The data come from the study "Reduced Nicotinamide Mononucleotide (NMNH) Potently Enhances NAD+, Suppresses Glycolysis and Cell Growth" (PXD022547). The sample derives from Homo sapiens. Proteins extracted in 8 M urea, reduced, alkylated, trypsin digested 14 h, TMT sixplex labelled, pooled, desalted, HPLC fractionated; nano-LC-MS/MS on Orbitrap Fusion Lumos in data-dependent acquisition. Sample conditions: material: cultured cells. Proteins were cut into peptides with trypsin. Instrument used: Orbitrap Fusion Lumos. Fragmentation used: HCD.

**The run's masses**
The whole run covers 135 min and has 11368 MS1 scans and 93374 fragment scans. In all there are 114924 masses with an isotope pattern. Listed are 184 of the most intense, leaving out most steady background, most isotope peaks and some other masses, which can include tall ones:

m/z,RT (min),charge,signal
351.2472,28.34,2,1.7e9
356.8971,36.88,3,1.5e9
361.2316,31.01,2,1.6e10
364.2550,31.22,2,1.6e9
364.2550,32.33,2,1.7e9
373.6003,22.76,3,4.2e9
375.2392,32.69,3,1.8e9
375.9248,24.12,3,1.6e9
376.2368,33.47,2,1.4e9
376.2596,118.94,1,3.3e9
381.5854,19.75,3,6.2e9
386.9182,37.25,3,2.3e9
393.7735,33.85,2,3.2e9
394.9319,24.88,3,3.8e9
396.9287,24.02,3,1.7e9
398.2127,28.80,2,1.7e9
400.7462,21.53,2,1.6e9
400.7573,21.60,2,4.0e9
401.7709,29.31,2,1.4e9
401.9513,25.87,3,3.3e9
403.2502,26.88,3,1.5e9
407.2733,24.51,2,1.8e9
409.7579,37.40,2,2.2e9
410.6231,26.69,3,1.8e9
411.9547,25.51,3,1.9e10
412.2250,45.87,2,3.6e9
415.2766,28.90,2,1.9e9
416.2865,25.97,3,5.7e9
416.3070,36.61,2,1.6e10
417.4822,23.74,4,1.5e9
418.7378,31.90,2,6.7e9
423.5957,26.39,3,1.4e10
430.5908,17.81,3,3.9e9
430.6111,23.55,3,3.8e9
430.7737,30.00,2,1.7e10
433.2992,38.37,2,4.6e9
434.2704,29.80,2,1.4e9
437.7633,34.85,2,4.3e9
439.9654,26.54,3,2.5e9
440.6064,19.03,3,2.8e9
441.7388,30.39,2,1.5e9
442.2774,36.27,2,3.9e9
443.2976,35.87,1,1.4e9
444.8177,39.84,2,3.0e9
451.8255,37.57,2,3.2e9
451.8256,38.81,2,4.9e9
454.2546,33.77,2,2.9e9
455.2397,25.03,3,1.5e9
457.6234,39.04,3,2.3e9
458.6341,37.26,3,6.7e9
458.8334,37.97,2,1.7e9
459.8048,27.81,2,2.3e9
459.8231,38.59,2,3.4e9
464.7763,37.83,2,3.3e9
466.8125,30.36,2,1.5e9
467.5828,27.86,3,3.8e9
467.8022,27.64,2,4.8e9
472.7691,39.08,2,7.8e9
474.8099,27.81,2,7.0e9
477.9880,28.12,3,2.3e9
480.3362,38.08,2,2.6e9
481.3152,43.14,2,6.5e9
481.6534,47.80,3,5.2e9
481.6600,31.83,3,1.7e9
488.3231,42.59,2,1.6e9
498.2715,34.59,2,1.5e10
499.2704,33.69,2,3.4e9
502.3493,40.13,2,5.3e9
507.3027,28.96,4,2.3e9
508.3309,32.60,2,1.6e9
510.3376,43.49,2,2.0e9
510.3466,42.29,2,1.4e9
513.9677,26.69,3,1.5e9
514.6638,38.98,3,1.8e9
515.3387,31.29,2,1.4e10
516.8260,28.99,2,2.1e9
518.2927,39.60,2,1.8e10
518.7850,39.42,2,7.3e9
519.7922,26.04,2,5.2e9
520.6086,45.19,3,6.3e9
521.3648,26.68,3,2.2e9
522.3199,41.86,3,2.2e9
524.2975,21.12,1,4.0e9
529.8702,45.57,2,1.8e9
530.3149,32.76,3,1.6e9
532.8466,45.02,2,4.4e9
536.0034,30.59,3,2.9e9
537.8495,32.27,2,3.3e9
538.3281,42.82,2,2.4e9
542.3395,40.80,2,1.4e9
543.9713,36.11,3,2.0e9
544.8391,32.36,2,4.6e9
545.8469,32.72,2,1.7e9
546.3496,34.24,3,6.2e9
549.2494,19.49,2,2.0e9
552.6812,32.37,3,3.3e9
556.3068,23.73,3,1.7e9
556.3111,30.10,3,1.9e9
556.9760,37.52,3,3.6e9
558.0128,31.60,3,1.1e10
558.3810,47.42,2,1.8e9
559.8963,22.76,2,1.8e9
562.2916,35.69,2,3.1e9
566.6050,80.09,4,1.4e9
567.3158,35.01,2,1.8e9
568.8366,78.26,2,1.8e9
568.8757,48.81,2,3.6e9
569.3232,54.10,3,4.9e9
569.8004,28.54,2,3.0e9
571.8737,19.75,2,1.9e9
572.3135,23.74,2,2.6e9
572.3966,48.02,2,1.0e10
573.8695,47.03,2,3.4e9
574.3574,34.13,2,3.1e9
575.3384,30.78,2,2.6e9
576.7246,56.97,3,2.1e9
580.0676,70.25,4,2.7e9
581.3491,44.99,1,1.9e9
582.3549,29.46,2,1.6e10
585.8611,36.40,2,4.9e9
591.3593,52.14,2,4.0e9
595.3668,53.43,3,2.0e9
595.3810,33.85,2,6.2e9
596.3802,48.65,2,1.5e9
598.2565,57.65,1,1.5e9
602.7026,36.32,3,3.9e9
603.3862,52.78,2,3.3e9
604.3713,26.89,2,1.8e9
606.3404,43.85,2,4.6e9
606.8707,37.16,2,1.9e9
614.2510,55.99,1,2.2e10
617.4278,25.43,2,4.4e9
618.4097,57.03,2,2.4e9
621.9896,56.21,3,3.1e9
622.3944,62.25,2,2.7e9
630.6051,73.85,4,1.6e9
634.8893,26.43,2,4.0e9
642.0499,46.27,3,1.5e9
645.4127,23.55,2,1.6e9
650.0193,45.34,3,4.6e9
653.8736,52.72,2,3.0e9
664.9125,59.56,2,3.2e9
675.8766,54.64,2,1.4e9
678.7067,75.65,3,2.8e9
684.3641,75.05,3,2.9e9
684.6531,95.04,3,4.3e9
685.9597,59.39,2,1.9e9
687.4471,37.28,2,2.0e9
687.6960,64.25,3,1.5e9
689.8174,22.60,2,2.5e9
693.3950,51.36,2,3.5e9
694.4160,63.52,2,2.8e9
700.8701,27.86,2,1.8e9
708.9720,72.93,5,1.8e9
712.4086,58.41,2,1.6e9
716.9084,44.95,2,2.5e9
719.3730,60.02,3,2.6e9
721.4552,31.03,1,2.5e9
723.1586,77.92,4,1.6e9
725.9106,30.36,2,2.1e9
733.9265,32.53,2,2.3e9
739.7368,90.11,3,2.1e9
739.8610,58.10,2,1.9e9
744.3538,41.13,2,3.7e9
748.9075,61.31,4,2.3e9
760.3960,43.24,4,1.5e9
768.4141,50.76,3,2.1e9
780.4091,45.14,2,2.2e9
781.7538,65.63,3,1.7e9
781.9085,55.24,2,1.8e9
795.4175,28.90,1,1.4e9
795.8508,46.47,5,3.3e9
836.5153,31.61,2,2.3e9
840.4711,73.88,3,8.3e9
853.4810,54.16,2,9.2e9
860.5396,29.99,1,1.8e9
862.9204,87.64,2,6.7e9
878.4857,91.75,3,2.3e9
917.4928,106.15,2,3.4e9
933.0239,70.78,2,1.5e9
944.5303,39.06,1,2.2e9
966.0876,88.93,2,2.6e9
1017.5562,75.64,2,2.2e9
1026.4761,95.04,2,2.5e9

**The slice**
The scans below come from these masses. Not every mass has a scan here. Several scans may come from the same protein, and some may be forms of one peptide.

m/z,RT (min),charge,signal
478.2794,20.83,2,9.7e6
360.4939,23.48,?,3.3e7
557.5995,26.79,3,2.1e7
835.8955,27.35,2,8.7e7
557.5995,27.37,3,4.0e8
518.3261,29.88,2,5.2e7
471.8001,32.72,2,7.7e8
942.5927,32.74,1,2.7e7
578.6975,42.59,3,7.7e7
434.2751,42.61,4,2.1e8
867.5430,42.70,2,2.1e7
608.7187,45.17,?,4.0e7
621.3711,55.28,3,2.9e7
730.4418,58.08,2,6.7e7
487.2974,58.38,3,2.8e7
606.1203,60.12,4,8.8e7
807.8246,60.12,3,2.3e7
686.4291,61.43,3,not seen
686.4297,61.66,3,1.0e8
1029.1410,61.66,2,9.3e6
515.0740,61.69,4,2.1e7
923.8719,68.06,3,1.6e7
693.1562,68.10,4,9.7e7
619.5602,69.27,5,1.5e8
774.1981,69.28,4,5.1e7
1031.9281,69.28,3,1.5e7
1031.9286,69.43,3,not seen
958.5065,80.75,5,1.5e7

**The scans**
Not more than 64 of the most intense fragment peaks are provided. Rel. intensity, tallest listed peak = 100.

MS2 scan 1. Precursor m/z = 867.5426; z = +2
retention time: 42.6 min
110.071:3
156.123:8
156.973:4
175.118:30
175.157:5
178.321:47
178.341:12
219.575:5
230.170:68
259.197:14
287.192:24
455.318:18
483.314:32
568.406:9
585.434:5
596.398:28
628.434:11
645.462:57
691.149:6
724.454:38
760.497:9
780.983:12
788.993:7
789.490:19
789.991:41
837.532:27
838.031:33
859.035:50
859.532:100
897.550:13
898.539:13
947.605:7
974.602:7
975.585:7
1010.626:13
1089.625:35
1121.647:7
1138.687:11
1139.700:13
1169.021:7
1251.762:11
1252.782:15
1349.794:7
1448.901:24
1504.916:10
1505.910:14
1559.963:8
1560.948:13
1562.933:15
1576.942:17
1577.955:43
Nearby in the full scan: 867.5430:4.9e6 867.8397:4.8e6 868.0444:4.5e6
Candidates:
1) [+229.1629]-GPVLQLHDLK[+229.1629]R - very strong
Fragment matches: 110.071 imm H, 175.118 y1, 230.170 tag ion, 259.197 a1, 287.192 b1, 455.318 a3, 483.314 b3, 596.398 b4, 628.434 y3-NH3, 645.462 y3, 724.454 b5, 760.497 y4, 837.532 b6, 859.035 p-NH3++, 859.532 p-NH3++ iso1, 897.550 y5, 974.602 b7, 1010.626 y6, 1089.625 b8, 1121.647 y7-NH3, 1138.687 y7, 1139.700 y7 iso1, 1251.762 y8, 1559.963 b10

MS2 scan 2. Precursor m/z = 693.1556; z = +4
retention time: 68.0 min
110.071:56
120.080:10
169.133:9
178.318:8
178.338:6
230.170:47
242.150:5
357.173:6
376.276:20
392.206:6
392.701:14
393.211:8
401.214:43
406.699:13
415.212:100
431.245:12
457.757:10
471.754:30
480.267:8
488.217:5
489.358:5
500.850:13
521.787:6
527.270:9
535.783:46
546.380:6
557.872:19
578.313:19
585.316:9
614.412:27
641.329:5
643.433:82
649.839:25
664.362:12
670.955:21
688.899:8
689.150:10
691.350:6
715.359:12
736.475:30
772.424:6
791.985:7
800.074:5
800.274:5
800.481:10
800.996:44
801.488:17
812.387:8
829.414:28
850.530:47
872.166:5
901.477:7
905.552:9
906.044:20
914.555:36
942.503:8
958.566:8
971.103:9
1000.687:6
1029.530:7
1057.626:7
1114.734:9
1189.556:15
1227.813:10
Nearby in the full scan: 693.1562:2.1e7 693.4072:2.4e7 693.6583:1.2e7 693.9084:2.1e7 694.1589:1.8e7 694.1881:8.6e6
Candidates:
1) [+229.1629]-SNFNHLQVEMILNK[+229.1629]PGLK[+229.1629] - very strong
Fragment matches: 110.071 imm H, 120.080 imm F, 230.170 tag ion, 242.150 int. LQ, 376.276 y1, 406.699 b5-NH3++, 415.212 b5++, 431.245 b2, 471.754 b6++, 488.217 int. QVEM, 489.358 y2, 500.850 y5++, 527.270 b7-NH3++, 535.783 b7++, 546.380 y3, 557.872 y6++, 578.313 b3, 585.316 b8++, 614.412 y7++, 641.329 b9-NH3++, 643.433 y4, 649.839 b9++, 670.955 y8++, 688.899 p-NH3++++, 689.150 p-NH3++++ iso1, 715.359 b10++, 736.475 y9++, 791.985 y10-H2O++, 800.996 y10++, 812.387 b5-NH3, 829.414 b5, 850.530 y11++, 905.552 y12-H2O++, 906.044 y12-NH3++, 914.555 y12++, 942.503 b6, 971.103 y13++, 1000.687 y5, 1114.734 y6, 1227.813 y7

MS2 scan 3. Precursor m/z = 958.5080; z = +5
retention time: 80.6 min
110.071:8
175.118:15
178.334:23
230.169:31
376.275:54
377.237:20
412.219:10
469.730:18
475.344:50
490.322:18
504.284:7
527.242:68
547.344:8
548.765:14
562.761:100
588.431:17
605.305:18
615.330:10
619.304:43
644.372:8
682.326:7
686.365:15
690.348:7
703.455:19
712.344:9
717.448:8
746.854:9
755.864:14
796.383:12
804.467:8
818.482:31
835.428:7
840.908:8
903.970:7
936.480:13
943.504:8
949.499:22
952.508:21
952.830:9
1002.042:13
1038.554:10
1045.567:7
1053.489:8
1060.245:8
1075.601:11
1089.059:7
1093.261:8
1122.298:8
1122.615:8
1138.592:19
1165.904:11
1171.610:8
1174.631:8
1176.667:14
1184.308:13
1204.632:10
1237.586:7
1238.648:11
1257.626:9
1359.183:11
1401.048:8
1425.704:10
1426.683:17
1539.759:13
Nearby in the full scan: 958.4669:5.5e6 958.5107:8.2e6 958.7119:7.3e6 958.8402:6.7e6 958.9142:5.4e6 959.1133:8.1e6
Candidates:
1) [+229.1629]-QEQAHDDAIWSVAWGTNK[+229.1629]K[+229.1629]EN[+0.9840]SETVVTGSLDDLVK[+229.1629] - weak
2) [+229.1629]-QEQAHDDAIWSVAWGTN[+0.9840]K[+229.1629]K[+229.1629]ENSETVVTGSLDDLVK[+229.1629] - weak
Fragment matches, taking the likeliest candidate: 110.071 imm H, 230.169 tag ion, 376.275 y1, 412.219 b5++, 469.730 b6++, 475.344 y2, 527.242 b7++, 562.761 b8++, 588.431 y3, 615.330 b3, 619.304 b9++, 686.365 b4, 703.455 y4, 712.344 b10++, 746.854 b11-H2O++, 755.864 b11++, 796.383 b12-H2O++, 818.482 y5, 840.908 b13++, 903.970 y15++, 1053.489 b7, 1122.615 y25+++, 1176.667 y9, 1237.586 b9, 1238.648 b27+++, 1257.626 b28+++, 1401.048 b32+++

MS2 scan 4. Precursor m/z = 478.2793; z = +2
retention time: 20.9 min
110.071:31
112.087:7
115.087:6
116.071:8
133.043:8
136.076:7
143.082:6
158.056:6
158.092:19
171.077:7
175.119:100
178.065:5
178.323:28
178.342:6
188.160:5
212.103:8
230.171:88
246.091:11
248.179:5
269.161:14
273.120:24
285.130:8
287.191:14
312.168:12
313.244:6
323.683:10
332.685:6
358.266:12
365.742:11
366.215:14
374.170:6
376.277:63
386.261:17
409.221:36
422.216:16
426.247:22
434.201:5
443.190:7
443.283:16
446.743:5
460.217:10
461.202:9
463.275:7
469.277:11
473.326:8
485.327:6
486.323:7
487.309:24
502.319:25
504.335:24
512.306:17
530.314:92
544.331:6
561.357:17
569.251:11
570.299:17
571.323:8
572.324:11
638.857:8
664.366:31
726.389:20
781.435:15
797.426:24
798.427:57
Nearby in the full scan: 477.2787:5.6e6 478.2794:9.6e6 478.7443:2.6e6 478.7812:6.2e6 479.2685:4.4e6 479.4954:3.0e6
Candidates:
1) [+229.1629]-GVGSPPGR - strong
Fragment matches: 112.087 imm R-NH3, 158.092 y1-NH3, 175.119 y1, 230.171 tag ion, 287.191 b1, 312.168 y3-NH3, 358.266 a2, 386.261 b2, 409.221 y4-NH3, 426.247 y4, 443.283 b3, 469.277 p-H2O++, 502.319 a4, 512.306 b4-H2O, 530.314 b4, 570.299 y6, 781.435 b7

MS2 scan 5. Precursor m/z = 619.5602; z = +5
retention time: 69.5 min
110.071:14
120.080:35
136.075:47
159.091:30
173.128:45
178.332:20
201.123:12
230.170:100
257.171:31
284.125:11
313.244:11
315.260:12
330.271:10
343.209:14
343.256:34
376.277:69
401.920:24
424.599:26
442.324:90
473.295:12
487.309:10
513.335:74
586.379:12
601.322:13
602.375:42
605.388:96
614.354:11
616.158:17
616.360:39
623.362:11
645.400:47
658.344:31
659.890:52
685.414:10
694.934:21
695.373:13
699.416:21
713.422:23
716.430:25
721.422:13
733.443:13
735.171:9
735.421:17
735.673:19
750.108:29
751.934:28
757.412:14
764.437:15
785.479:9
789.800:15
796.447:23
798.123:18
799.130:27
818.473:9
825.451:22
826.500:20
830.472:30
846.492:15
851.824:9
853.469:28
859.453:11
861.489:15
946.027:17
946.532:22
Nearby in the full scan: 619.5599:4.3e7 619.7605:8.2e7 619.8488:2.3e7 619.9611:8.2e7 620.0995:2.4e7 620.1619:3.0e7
Candidates:
1) [+229.1629]-IVYPTEK[+229.1629]VNC[+57.0215]LDK[+229.1629]FWHK[+229.1629] - very strong
Fragment matches: 110.071 imm H, 120.080 imm F, 136.075 imm Y, 159.091 imm W, 230.170 tag ion, 257.171 y2++, 315.260 a1, 343.256 b1, 376.277 y1, 401.920 y5+++, 442.324 b2, 473.295 int. DK[+229.1629], 487.309 int. EK[+229.1629], 513.335 y2, 586.379 int. EK[+229.1629]V, 602.375 y5++, 605.388 b3, 616.158 p-NH3^5, 616.360 p-NH3^5 iso1, 645.400 b7++, 659.890 y6++, 685.414 int. PTEK[+229.1629], 694.934 b8++, 699.416 y3, 716.430 y7++, 721.422 y11+++, 733.443 int. LDK[+229.1629]F, 750.108 b13+++, 764.437 y12+++, 785.479 b5-H2O, 796.447 y8++, 798.123 y13+++, 799.130 b14+++, 830.472 y14+++, 846.492 y4, 853.469 y9++, 946.027 b12++, 946.532 b12++ iso1

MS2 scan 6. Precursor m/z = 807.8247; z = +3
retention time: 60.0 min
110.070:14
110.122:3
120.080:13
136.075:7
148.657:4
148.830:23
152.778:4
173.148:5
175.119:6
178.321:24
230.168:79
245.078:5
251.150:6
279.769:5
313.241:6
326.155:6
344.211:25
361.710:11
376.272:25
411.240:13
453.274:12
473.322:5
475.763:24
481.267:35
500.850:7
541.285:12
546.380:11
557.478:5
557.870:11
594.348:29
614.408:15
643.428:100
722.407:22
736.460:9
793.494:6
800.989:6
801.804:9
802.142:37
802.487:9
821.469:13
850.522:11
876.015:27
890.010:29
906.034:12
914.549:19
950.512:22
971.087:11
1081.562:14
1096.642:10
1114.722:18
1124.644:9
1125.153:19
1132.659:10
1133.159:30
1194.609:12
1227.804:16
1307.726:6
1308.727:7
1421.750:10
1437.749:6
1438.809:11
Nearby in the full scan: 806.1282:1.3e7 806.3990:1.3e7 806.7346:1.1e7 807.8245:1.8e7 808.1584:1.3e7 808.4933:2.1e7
Against scan 2, the neutral mass is about 348.14 Da lighter. Shared peaks include that scan's y6++, y7, y7++, y9++, y10++, y11++, y12++ and y13++. Shifted by that mass, divided by the ion's charge: scan 2's b5 to 481.267 (b2 here), b6 to 594.348 (b3 here), b7++ to 361.710 (b4++ here), b8++ to 411.240 (b5++ here), b9++ to 475.763 (b6++ here).
Candidates:
1) [+229.1629]-NHLQVEMILNK[+229.1629]PGLK[+229.1629] - very strong
Fragment matches: 110.070 imm H, 230.168 tag ion, 251.150 int. HL, 344.211 b1, 361.710 b4++, 376.272 y1, 411.240 b5++, 453.274 a2, 475.763 b6++, 481.267 b2, 500.850 y5++, 541.285 b7++, 546.380 y3, 557.870 y6++, 594.348 b3, 614.408 y7++, 643.428 y4, 722.407 b4, 736.460 y9++, 800.989 y10++, 801.804 p-H2O+++, 802.142 p-NH3+++, 821.469 b5, 850.522 y11++, 890.010 b11++, 906.034 y12-NH3++, 914.549 y12++, 950.512 b6, 971.087 y13++, 1081.562 b7, 1114.722 y6, 1227.804 y7, 1307.726 b9, 1308.727 b9 iso1, 1421.750 b10

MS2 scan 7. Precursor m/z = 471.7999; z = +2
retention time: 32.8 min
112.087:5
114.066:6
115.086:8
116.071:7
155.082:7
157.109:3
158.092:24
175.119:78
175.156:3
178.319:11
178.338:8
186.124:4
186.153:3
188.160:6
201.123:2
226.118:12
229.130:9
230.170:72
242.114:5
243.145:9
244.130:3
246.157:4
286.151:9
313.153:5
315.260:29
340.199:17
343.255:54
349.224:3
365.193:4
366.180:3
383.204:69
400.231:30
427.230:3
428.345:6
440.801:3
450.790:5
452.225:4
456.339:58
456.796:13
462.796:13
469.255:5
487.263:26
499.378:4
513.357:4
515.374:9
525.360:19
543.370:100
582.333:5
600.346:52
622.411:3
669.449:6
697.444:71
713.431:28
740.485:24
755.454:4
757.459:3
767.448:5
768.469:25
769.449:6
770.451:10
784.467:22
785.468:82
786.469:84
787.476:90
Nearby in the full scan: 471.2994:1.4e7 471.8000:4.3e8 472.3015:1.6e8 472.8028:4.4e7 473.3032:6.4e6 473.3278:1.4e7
Candidates:
1) [+229.1629]-LLSPGAR - very strong
Fragment matches: 112.087 imm R-NH3, 155.082 int. PG, 157.109 y1-H2O, 158.092 y1-NH3, 175.119 y1, 201.123 int. LS, 226.118 int. PGA, 229.130 y2-NH3, 230.170 tag ion, 242.114 int. SPG, 246.157 y2, 286.151 y3-NH3, 313.153 int. SPGA, 315.260 a1, 343.255 b1, 383.204 y4-NH3, 400.231 y4, 428.345 a2, 456.339 b2, 462.796 p-H2O++, 469.255 y5-H2O, 487.263 y5, 515.374 a3, 525.360 b3-H2O, 543.370 b3, 582.333 y6-H2O, 600.346 y6, 622.411 b4-H2O, 669.449 a5, 697.444 b5

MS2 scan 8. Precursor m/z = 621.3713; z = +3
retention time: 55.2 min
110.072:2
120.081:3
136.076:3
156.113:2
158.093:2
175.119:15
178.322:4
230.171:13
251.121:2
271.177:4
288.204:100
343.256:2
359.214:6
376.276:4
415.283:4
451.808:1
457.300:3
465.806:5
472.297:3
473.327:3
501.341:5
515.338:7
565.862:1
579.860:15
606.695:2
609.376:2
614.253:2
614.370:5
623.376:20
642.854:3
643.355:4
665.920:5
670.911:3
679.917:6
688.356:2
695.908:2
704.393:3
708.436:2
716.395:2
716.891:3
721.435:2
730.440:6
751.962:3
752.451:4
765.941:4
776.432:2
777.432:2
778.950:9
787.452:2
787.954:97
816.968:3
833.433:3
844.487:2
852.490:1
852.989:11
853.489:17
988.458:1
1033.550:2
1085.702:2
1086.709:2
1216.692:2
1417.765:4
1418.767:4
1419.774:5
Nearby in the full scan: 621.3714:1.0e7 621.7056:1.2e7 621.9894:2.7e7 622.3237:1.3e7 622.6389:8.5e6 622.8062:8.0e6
Candidates:
1) [+229.1629]-EIK[+229.1629]TVESITDIR - very strong
Fragment matches: 158.093 y1-NH3, 175.119 y1, 230.171 tag ion, 271.177 y2-NH3, 288.204 y2, 359.214 b1, 415.283 b3++, 465.806 b4++, 472.297 b2, 515.338 b5++, 579.860 b6++, 614.370 b7-H2O++, 623.376 b7++, 670.911 b8-H2O++, 679.917 b8++, 695.908 y10++, 704.393 y6, 721.435 b9-H2O++, 730.440 b9++, 752.451 y11++, 778.950 b10-H2O++, 787.954 b10++, 833.433 y7, 844.487 b11++, 1033.550 y9

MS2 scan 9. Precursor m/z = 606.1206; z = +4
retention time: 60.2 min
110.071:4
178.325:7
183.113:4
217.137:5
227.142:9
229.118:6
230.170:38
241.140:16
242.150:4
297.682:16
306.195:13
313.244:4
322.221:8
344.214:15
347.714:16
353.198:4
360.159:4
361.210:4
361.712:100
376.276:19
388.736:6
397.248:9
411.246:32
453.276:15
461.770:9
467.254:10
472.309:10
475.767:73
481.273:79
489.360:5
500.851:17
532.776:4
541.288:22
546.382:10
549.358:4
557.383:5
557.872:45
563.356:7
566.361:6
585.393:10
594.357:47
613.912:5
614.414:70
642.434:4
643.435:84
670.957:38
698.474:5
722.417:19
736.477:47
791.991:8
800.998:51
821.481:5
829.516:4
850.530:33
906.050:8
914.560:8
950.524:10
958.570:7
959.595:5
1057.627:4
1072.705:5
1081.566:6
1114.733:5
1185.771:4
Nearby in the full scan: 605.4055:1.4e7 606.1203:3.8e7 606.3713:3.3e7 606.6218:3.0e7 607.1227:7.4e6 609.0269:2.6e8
Same neutral mass as scan 6, in a different charge state and at about the same time. The peaks in common include scan 6's y5++, y6, y6++, y7++, y9++, y10++, y11++ and y12++.
Candidates:
1) [+229.1629]-NHLQVEMILNK[+229.1629]PGLK[+229.1629] - very strong
Fragment matches: 110.071 imm H, 229.118 int. VE, 230.170 tag ion, 241.140 b2++, 242.150 int. LQ, 297.682 b3++, 322.221 y4++, 344.214 b1, 353.198 b4-NH3++, 360.159 int. VEM, 361.712 b4++, 376.276 y1, 411.246 b5++, 453.276 a2, 467.254 b6-NH3++, 472.309 int. NK[+229.1629], 475.767 b6++, 481.273 b2, 489.360 y2, 500.851 y5++, 532.776 b7-NH3++, 541.288 b7++, 546.382 y3, 549.358 y6-NH3++, 557.872 y6++, 566.361 a3, 585.393 int. LNK[+229.1629], 594.357 b3, 614.414 y7++, 643.435 y4, 670.957 y8++, 698.474 int. ILNK[+229.1629], 722.417 b4, 736.477 y9++, 791.991 y10-H2O++, 800.998 y10++, 821.481 b5, 850.530 y11++, 906.050 y12-NH3++, 914.560 y12++, 950.524 b6, 1081.566 b7, 1114.733 y6

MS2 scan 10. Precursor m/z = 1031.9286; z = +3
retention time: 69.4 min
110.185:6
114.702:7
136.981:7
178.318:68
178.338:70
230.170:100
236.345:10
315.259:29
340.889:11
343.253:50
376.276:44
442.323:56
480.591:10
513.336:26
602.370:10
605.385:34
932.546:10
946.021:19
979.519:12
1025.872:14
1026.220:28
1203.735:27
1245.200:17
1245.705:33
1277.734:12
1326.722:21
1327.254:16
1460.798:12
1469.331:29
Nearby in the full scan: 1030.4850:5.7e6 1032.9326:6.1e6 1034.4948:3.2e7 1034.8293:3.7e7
Same neutral mass as scan 5, in a different charge state and at about the same time. Shared peaks include that scan's b1, b2, b3, b12++, y1, y2 and y5++.
Candidates:
1) [+229.1629]-IVYPTEK[+229.1629]VNC[+57.0215]LDK[+229.1629]FWHK[+229.1629] - strong
Fragment matches: 230.170 tag ion, 315.259 a1, 343.253 b1, 376.276 y1, 442.323 b2, 513.336 y2, 602.370 y5++, 605.385 b3, 946.021 b12++, 1203.735 y5, 1245.200 y14++, 1245.705 y14++ iso1, 1326.722 y15++

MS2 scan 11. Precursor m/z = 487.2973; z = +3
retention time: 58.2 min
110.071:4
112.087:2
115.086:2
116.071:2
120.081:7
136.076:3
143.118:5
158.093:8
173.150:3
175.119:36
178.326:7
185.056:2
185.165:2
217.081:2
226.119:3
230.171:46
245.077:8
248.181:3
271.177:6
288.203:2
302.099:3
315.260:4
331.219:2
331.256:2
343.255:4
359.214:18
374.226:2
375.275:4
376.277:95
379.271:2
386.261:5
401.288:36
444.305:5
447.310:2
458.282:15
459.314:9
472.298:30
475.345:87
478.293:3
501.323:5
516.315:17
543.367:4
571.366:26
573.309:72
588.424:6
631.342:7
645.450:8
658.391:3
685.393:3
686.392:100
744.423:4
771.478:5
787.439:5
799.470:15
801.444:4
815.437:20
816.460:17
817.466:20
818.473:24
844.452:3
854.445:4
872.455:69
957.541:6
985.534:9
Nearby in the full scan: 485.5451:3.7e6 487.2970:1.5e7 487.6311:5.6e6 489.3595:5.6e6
Candidates:
1) [+229.1629]-ELVDEGLVK[+229.1629] - very strong
Fragment matches: 217.081 int. DE-CO, 230.171 tag ion, 245.077 int. DE, 302.099 int. DEG, 331.219 a1, 359.214 b1, 376.277 y1, 444.305 a2, 472.298 b2, 475.345 y2, 543.367 a3, 571.366 b3, 588.424 y3, 645.450 y4, 686.392 b4, 787.439 a5, 815.437 b5, 854.445 b6-H2O, 872.455 b6, 957.541 a7, 985.534 b7

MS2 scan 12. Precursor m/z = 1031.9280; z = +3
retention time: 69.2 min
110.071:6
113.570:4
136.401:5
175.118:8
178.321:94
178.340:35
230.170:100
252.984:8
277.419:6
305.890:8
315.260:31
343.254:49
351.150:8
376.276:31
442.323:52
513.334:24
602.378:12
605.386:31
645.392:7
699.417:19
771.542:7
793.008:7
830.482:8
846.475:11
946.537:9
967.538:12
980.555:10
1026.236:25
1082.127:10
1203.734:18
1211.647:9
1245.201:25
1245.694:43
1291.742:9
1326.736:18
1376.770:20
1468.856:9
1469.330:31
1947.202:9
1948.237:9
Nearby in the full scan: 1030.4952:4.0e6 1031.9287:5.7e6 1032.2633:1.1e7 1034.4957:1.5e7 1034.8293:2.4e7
Same precursor as scan 10 and at about the same time. Recurring here: that scan's b2, b3, y1, y2, y5, y5++, y14++ and y15++.
Candidates:
1) [+229.1629]-IVYPTEK[+229.1629]VNC[+57.0215]LDK[+229.1629]FWHK[+229.1629] - very strong
Fragment matches: 110.071 imm H, 230.170 tag ion, 315.260 a1, 343.254 b1, 376.276 y1, 442.323 b2, 513.334 y2, 602.378 y5++, 605.386 b3, 645.392 b7++, 699.417 y3, 846.475 y4, 1203.734 y5, 1245.201 y14++, 1245.694 y14++ iso1, 1326.736 y15++

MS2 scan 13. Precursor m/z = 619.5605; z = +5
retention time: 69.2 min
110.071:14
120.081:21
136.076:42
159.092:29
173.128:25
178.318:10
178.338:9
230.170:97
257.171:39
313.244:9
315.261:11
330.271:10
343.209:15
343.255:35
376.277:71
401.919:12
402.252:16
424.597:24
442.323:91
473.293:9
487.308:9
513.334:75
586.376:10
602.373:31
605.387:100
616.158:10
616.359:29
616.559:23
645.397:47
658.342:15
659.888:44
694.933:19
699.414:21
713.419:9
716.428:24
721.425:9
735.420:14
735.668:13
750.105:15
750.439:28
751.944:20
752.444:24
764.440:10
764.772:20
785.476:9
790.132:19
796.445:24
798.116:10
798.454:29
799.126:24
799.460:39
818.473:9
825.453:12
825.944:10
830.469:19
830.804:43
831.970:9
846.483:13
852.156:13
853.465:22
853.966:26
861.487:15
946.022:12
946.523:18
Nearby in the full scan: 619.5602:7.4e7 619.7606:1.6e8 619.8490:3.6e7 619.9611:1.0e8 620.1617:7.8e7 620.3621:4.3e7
Same precursor as scan 5 and at about the same time. Shared peaks include that scan's y6++, y7++, y8++, y9++, y11+++, y12+++, y13+++ and y14+++.
Candidates:
1) [+229.1629]-IVYPTEK[+229.1629]VNC[+57.0215]LDK[+229.1629]FWHK[+229.1629] - very strong
Fragment matches: 110.071 imm H, 120.081 imm F, 136.076 imm Y, 159.092 imm W, 230.170 tag ion, 257.171 y2++, 315.261 a1, 343.255 b1, 376.277 y1, 401.919 y5+++, 402.252 y5+++ iso1, 442.323 b2, 473.293 int. DK[+229.1629], 487.308 int. EK[+229.1629], 513.334 y2, 586.376 int. EK[+229.1629]V, 602.373 y5++, 605.387 b3, 616.158 p-NH3^5, 616.359 p-NH3^5 iso1, 616.559 p-NH3^5 iso2, 645.397 b7++, 659.888 y6++, 694.933 b8++, 699.414 y3, 716.428 y7++, 721.425 y11+++, 750.105 b13+++, 750.439 b13+++ iso1, 764.440 y12+++, 764.772 y12+++ iso1, 785.476 b5-H2O, 796.445 y8++, 798.116 y13+++, 798.454 y13+++ iso1, 799.126 b14+++, 799.460 b14+++ iso1, 830.469 y14+++, 830.804 y14+++ iso1, 831.970 b10++, 846.483 y4, 853.465 y9++, 853.966 y9++ iso1, 946.022 b12++, 946.523 b12++ iso1

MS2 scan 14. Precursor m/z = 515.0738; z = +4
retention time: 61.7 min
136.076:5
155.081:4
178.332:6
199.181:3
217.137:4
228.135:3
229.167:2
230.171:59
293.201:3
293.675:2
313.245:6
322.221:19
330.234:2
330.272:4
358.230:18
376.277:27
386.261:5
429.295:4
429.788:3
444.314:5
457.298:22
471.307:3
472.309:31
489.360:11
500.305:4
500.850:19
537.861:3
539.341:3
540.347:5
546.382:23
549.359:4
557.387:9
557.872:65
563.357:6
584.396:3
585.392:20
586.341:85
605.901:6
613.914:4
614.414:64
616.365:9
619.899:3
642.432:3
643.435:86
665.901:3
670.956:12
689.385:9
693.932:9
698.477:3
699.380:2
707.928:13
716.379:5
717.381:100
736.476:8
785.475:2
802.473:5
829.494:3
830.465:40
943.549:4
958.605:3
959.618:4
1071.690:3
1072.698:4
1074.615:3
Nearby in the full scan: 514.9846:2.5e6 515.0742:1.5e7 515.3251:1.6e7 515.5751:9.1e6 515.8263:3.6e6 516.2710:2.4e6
Compared with scan 6, the neutral mass is about 364.19 Da lighter. The peaks in common include scan 6's y1, y3, y4, y5++, y6++, y7++ and y9++. Shifted by that mass, divided by the ion's charge: that scan's b4 to 358.230 (b1 here), b7 to 717.381 (b4 here), b9 to 943.549 (b6 here), b11++ to 707.928 (b8++ here).
Candidates:
1) [+229.1629]-QVEMILNK[+229.1629]PGLK[+229.1629] - very strong
Fragment matches: 155.081 int. PG, 228.135 int. LN, 230.171 tag ion, 322.221 y4++, 330.234 a1, 358.230 b1, 376.277 y1, 444.314 int. NK[+229.1629]-CO, 457.298 b2, 472.309 int. NK[+229.1629], 489.360 y2, 500.850 y5++, 546.382 y3, 549.359 y6-NH3++, 557.872 y6++, 585.392 int. LNK[+229.1629], 586.341 b3, 605.901 y7-NH3++, 614.414 y7++, 643.435 y4, 670.956 y8++, 689.385 a4, 698.477 int. ILNK[+229.1629], 707.928 b8++, 717.381 b4, 736.476 y9++, 802.473 a5, 830.465 b5, 943.549 b6

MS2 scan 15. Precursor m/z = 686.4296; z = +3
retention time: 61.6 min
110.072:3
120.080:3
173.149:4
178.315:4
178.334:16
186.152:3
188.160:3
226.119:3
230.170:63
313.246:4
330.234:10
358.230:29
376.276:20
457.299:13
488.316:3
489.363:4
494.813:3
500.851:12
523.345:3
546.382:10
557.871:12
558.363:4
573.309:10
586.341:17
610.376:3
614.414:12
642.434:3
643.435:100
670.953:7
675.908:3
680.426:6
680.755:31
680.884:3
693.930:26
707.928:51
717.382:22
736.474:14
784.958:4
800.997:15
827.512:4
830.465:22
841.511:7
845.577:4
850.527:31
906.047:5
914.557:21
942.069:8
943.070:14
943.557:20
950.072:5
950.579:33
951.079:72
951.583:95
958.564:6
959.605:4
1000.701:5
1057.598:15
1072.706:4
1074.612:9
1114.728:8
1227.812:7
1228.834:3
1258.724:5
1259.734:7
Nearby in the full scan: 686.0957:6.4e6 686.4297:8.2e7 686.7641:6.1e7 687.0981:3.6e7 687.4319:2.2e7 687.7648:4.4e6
The same neutral mass as scan 14, in a different charge state and at about the same time. Recurring here: scan 14's y2, y3, y4, y5++, y6++, y7++, y8++ and y9++.
Candidates:
1) [+229.1629]-QVEMILNK[+229.1629]PGLK[+229.1629] - very strong
Fragment matches: 230.170 tag ion, 330.234 a1, 358.230 b1, 376.276 y1, 457.299 b2, 489.363 y2, 500.851 y5++, 546.382 y3, 557.871 y6++, 586.341 b3, 614.414 y7++, 643.435 y4, 670.953 y8++, 680.426 p-H2O+++, 680.755 p-NH3+++, 707.928 b8++, 717.382 b4, 736.474 y9++, 784.958 b10++, 800.997 y10++, 830.465 b5, 841.511 b11++, 850.527 y11++, 943.557 b6, 1000.701 y5, 1057.598 b7, 1114.728 y6, 1227.812 y7

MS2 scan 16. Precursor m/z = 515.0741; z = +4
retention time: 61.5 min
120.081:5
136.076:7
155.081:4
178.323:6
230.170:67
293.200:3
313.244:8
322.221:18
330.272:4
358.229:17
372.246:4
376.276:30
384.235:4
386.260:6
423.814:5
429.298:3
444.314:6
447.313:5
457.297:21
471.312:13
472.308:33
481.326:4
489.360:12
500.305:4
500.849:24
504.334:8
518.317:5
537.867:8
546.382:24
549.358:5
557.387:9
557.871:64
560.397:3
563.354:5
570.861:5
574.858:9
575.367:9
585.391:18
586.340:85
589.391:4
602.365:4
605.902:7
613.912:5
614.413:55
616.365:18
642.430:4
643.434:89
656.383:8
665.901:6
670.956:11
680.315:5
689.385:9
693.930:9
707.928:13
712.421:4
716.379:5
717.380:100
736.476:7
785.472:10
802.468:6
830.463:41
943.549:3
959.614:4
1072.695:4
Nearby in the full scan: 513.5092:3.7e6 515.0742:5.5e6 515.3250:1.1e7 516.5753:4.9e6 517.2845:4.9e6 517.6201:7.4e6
The same neutral mass as scan 15, at another charge and at about the same time. Recurring here: that scan's y2, y3, y4, y5++, y6++, y7++, y8++ and y9++.
Candidates:
1) [+229.1629]-QVEMILNK[+229.1629]PGLK[+229.1629] - very strong
Fragment matches: 155.081 int. PG, 230.170 tag ion, 322.221 y4++, 358.229 b1, 376.276 y1, 429.298 a2, 444.314 int. NK[+229.1629]-CO, 457.297 b2, 472.308 int. NK[+229.1629], 489.360 y2, 500.849 y5++, 546.382 y3, 549.358 y6-NH3++, 557.871 y6++, 585.391 int. LNK[+229.1629], 586.340 b3, 605.902 y7-NH3++, 614.413 y7++, 643.434 y4, 670.956 y8++, 689.385 a4, 707.928 b8++, 717.380 b4, 736.476 y9++, 802.468 a5, 830.463 b5, 943.549 b6

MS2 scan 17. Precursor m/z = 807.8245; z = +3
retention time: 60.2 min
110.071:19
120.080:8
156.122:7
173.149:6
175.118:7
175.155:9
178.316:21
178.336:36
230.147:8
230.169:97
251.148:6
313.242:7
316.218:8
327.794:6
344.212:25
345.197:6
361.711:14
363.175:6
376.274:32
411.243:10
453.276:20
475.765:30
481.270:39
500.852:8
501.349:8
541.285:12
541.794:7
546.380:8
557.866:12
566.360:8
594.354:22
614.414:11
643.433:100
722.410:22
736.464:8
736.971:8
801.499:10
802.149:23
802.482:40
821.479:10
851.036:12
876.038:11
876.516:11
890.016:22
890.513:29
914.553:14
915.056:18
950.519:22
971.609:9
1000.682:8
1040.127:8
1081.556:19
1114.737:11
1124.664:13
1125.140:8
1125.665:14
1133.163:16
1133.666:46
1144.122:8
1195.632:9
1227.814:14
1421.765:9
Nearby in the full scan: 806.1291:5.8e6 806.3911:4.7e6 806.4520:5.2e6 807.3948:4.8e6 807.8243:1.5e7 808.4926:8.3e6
Same precursor as scan 6 and at about the same time. Shared peaks include that scan's y4, y5++, y6, y6++, y7, y7++, y9++ and y12++.
Candidates:
1) [+229.1629]-NHLQVEMILNK[+229.1629]PGLK[+229.1629] - very strong
Fragment matches: 110.071 imm H, 230.169 tag ion, 251.148 int. HL, 316.218 a1, 344.212 b1, 361.711 b4++, 376.274 y1, 411.243 b5++, 453.276 a2, 475.765 b6++, 481.270 b2, 500.852 y5++, 501.349 y5++ iso1, 541.285 b7++, 546.380 y3, 557.866 y6++, 566.360 a3, 594.354 b3, 614.414 y7++, 643.433 y4, 722.410 b4, 736.464 y9++, 736.971 y9++ iso1, 802.149 p-NH3+++, 802.482 p-NH3+++ iso1, 821.479 b5, 890.016 b11++, 890.513 b11++ iso1, 914.553 y12++, 915.056 y12++ iso1, 950.519 b6, 1000.682 y5, 1081.556 b7, 1114.737 y6, 1227.814 y7, 1421.765 b10

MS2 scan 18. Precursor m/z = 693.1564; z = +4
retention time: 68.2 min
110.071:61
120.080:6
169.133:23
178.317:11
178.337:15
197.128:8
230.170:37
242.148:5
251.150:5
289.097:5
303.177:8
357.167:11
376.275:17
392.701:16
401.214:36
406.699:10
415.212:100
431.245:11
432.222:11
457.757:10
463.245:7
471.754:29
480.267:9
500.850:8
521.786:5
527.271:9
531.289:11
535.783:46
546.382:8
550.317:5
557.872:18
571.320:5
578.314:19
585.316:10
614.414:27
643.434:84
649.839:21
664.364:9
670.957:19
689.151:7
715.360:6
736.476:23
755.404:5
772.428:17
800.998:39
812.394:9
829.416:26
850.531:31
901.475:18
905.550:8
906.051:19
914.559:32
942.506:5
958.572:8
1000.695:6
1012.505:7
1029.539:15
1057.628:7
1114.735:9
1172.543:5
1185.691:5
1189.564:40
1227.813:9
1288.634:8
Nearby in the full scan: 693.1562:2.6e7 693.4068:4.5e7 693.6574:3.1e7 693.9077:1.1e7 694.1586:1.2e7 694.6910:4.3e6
Same precursor as scan 2 and at about the same time. Shared peaks include that scan's y6++, y7, y7++, y8++, y9++, y10++, y11++ and y12++.
Candidates:
1) [+229.1629]-SNFNHLQVEMILNK[+229.1629]PGLK[+229.1629] - very strong
Fragment matches: 110.071 imm H, 120.080 imm F, 230.170 tag ion, 242.148 int. LQ, 251.150 int. HL, 376.275 y1, 406.699 b5-NH3++, 415.212 b5++, 431.245 b2, 463.245 b6-NH3++, 471.754 b6++, 500.850 y5++, 527.271 b7-NH3++, 535.783 b7++, 546.382 y3, 550.317 a3, 557.872 y6++, 578.314 b3, 585.316 b8++, 614.414 y7++, 643.434 y4, 649.839 b9++, 670.957 y8++, 715.360 b10++, 736.476 y9++, 800.998 y10++, 812.394 b5-NH3, 829.416 b5, 850.531 y11++, 905.550 y12-H2O++, 906.051 y12-NH3++, 914.559 y12++, 942.506 b6, 1000.695 y5, 1114.735 y6, 1227.813 y7

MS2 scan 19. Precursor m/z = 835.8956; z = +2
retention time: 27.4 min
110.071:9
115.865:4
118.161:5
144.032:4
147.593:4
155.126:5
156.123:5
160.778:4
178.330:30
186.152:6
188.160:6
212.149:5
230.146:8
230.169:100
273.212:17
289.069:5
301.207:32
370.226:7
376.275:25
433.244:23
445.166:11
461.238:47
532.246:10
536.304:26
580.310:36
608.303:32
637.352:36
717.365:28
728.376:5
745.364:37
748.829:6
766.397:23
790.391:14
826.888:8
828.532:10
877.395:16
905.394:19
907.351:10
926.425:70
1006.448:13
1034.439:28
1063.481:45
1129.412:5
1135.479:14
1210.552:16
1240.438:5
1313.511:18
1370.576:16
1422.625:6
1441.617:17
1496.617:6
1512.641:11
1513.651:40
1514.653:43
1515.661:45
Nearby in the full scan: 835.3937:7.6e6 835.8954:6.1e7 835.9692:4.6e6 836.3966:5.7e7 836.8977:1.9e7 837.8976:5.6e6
Candidates:
1) [+229.1629]-AC[+57.0215]FHC[+57.0215]ETC[+57.0215]K[+229.1629] - very strong
Fragment matches: 110.071 imm H, 230.169 tag ion, 273.212 a1, 301.207 b1, 376.275 y1, 433.244 a2, 445.166 int. C[+57.0215]FH, 461.238 b2, 532.246 y6++, 536.304 y2, 580.310 a3, 608.303 b3, 637.352 y3, 717.365 a4, 745.364 b4, 766.397 y4, 826.888 p-H2O++, 877.395 a5, 905.394 b5, 926.425 y5, 1006.448 a6, 1034.439 b6, 1063.481 y6, 1135.479 b7, 1210.552 y7, 1370.576 y8

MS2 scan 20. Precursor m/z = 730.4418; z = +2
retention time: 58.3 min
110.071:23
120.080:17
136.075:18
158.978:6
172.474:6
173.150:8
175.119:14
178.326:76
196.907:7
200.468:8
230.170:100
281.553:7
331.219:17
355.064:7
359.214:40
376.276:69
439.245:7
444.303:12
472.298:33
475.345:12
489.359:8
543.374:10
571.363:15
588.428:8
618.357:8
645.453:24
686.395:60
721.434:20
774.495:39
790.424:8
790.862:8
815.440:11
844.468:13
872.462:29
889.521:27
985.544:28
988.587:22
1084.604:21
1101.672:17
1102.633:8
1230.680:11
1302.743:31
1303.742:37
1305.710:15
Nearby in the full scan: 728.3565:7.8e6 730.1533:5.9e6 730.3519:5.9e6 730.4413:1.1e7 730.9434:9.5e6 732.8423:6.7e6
The same neutral mass as scan 11, in a different charge state and at about the same time. The peaks in common include that scan's b4, b5, b6, b7, y1, y2, y3 and y4.
Candidates:
1) [+229.1629]-ELVDEGLVK[+229.1629] - very strong
Fragment matches: 230.170 tag ion, 331.219 a1, 359.214 b1, 376.276 y1, 444.303 a2, 472.298 b2, 475.345 y2, 543.374 a3, 571.363 b3, 588.428 y3, 645.453 y4, 686.395 b4, 721.434 p-H2O++, 774.495 y5, 815.440 b5, 844.468 a6, 872.462 b6, 889.521 y6, 985.544 b7, 988.587 y7, 1084.604 b8, 1101.672 y8

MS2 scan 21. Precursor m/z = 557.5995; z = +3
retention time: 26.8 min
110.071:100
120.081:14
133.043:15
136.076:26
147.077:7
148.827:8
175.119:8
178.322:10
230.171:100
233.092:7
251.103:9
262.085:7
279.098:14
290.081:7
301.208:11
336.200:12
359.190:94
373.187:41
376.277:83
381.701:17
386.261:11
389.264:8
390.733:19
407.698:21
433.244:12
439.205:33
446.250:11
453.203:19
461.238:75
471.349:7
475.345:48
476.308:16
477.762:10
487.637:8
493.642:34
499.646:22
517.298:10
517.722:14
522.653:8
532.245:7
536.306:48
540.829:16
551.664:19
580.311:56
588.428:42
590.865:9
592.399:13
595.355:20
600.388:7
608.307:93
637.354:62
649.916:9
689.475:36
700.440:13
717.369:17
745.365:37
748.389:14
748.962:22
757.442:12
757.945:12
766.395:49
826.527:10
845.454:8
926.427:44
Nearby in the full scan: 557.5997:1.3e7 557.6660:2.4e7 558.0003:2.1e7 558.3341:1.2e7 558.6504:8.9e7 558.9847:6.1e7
Same neutral mass as scan 19, in a different charge state. Shared peaks include scan 19's b3, b4, y1, y2, y3, y4, y5 and y6++.
Candidates:
1) [+229.1629]-AC[+57.0215]FHC[+57.0215]ETC[+57.0215]K[+229.1629] - very strong
Fragment matches: 110.071 imm H, 120.081 imm F, 133.043 imm C(cam), 230.171 tag ion, 262.085 int. TC[+57.0215], 290.081 int. C[+57.0215]E, 301.208 b1, 373.187 b4++, 376.277 y1, 433.244 a2, 453.203 b5++, 461.238 b2, 517.722 b6++, 532.245 y6++, 536.306 y2, 580.311 a3, 608.307 b3, 637.354 y3, 717.369 a4, 745.365 b4, 748.389 y4-H2O, 766.395 y4, 926.427 y5

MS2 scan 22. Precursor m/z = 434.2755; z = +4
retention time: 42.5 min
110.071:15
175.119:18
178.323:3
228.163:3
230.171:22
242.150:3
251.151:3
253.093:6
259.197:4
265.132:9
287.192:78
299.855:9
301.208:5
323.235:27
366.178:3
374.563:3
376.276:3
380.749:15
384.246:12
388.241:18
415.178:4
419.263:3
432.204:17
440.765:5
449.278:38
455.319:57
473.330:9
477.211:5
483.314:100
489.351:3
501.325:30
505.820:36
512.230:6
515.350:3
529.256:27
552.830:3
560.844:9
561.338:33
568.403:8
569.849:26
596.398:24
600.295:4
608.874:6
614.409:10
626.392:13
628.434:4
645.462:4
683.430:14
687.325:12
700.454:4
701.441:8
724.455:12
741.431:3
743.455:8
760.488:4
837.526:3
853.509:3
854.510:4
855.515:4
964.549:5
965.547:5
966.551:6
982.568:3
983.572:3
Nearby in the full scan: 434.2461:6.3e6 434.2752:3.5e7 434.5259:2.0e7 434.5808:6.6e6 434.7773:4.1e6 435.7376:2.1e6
The same neutral mass as scan 1, in a different charge state and at about the same time. Recurring here: scan 1's b1, b3, b4, b5, y1, y3 and y4.
Candidates:
1) [+229.1629]-GPVLQLHDLK[+229.1629]R - very strong
Fragment matches: 110.071 imm H, 175.119 y1, 230.171 tag ion, 242.150 int. LQ, 251.151 int. LH, 253.093 int. HD, 259.197 a1, 287.192 b1, 299.855 y5+++, 323.235 y3++, 366.178 int. LHD, 380.749 y4++, 384.246 b2, 440.765 y5-NH3++, 449.278 y5++, 455.319 a3, 483.314 b3, 505.820 y6++, 515.350 y2-NH3, 560.844 y7-H2O++, 561.338 y7-NH3++, 568.403 a4, 569.849 y7++, 596.398 b4, 626.392 y8++, 628.434 y3-NH3, 645.462 y3, 724.455 b5, 760.488 y4
Likely co-fragmented peptide: [+229.1629]-ASLLSAPPC[+57.0215]R, charge 3, m/z 434.25; its peaks: 388.241 b2, 432.204 y3, 501.325 b3, 529.256 y4, 600.295 y5, 614.409 b4, 687.325 y6, 701.441 b5

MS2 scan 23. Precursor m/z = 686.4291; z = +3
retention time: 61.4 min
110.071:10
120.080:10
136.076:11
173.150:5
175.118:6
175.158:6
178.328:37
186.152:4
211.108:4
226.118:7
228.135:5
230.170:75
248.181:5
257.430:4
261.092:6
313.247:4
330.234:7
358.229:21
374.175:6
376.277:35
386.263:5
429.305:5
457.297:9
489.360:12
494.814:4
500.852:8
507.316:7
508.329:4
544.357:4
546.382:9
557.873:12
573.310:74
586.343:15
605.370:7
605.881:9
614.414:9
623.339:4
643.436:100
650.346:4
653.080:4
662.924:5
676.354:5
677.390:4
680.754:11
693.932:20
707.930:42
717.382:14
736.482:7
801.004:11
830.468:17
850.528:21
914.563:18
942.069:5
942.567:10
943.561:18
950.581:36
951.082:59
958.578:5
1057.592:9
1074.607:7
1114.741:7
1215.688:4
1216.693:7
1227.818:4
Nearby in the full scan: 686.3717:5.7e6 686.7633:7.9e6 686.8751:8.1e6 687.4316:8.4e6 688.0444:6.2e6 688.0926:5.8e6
The same neutral mass as scan 14, in a different charge state and at about the same time. Shared peaks include scan 14's y1, y2, y3, y4, y5++, y6++, y7++ and y9++.
Candidates:
1) [+229.1629]-QVEMILNK[+229.1629]PGLK[+229.1629] - very strong
Fragment matches: 228.135 int. LN, 230.170 tag ion, 261.092 int. EM, 330.234 a1, 358.229 b1, 374.175 int. EMI, 376.277 y1, 429.305 a2, 457.297 b2, 489.360 y2, 500.852 y5++, 546.382 y3, 557.873 y6++, 586.343 b3, 614.414 y7++, 643.436 y4, 680.754 p-NH3+++, 707.930 b8++, 717.382 b4, 736.482 y9++, 801.004 y10++, 830.468 b5, 850.528 y11++, 943.561 b6, 1057.592 b7, 1114.741 y6, 1227.818 y7

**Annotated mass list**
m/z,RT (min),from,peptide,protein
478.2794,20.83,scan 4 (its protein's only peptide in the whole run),[+229.1629]-GVGSPPGR,NSD2 (rests on one peptide)
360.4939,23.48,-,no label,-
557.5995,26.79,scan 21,[+229.1629]-AC[+57.0215]FHC[+57.0215]ETC[+57.0215]K[+229.1629],LASP1
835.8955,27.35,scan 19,[+229.1629]-AC[+57.0215]FHC[+57.0215]ETC[+57.0215]K[+229.1629],LASP1
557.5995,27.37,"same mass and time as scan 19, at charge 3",[+229.1629]-AC[+57.0215]FHC[+57.0215]ETC[+57.0215]K[+229.1629],LASP1
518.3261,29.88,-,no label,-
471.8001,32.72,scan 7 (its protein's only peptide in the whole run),[+229.1629]-LLSPGAR,COMT (rests on one peptide)
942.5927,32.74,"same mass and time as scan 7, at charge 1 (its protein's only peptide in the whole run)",[+229.1629]-LLSPGAR,COMT (rests on one peptide)
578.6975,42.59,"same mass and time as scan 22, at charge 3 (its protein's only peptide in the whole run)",[+229.1629]-GPVLQLHDLK[+229.1629]R,MCAM (rests on one peptide)
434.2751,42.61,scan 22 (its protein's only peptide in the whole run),[+229.1629]-GPVLQLHDLK[+229.1629]R,MCAM (rests on one peptide)
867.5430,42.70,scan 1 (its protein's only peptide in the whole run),[+229.1629]-GPVLQLHDLK[+229.1629]R,MCAM (rests on one peptide)
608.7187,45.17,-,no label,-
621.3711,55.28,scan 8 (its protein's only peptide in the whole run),[+229.1629]-EIK[+229.1629]TVESITDIR,LAMP1 (rests on one peptide)
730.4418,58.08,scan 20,[+229.1629]-ELVDEGLVK[+229.1629],AKR1B1 (or a close relative)
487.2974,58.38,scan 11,[+229.1629]-ELVDEGLVK[+229.1629],AKR1B1 (or a close relative)
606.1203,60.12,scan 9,[+229.1629]-NHLQVEMILNK[+229.1629]PGLK[+229.1629],AKR1B1
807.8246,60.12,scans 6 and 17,[+229.1629]-NHLQVEMILNK[+229.1629]PGLK[+229.1629],AKR1B1
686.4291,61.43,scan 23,[+229.1629]-QVEMILNK[+229.1629]PGLK[+229.1629],AKR1B1
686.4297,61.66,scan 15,[+229.1629]-QVEMILNK[+229.1629]PGLK[+229.1629],AKR1B1
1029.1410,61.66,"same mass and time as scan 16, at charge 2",[+229.1629]-QVEMILNK[+229.1629]PGLK[+229.1629],AKR1B1
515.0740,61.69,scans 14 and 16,[+229.1629]-QVEMILNK[+229.1629]PGLK[+229.1629],AKR1B1
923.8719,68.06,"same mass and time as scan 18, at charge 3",[+229.1629]-SNFNHLQVEMILNK[+229.1629]PGLK[+229.1629],AKR1B1
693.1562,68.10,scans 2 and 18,[+229.1629]-SNFNHLQVEMILNK[+229.1629]PGLK[+229.1629],AKR1B1
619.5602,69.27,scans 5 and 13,[+229.1629]-IVYPTEK[+229.1629]VNC[+57.0215]LDK[+229.1629]FWHK[+229.1629],LASP1
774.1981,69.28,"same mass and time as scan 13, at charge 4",[+229.1629]-IVYPTEK[+229.1629]VNC[+57.0215]LDK[+229.1629]FWHK[+229.1629],LASP1
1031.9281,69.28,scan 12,[+229.1629]-IVYPTEK[+229.1629]VNC[+57.0215]LDK[+229.1629]FWHK[+229.1629],LASP1
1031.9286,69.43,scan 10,[+229.1629]-IVYPTEK[+229.1629]VNC[+57.0215]LDK[+229.1629]FWHK[+229.1629],LASP1
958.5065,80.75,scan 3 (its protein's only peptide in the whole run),[+229.1629]-QEQAHDDAIWSVAWGTNK[+229.1629]K[+229.1629]EN[+0.9840]SETVVTGSLDDLVK[+229.1629] (site uncertain),SKIC8 (rests on one peptide)

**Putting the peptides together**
- Scans 2, 6, 9, 11, 14, 15, 16, 17, 18, 20 and 23: 4 peptides of Aldo-keto reductase family 1 member B1 (AKR1B1, P15121). These scans cover residues 147-155 and 160-177 of its 316 residues. 1 of the peptides could also come from a close relative.
- Scans 5, 10, 12, 13, 19 and 21: 2 peptides of LIM and SH3 domain protein 1 (LASP1, Q14847). These scans cover residues 11-36 of its 261 residues.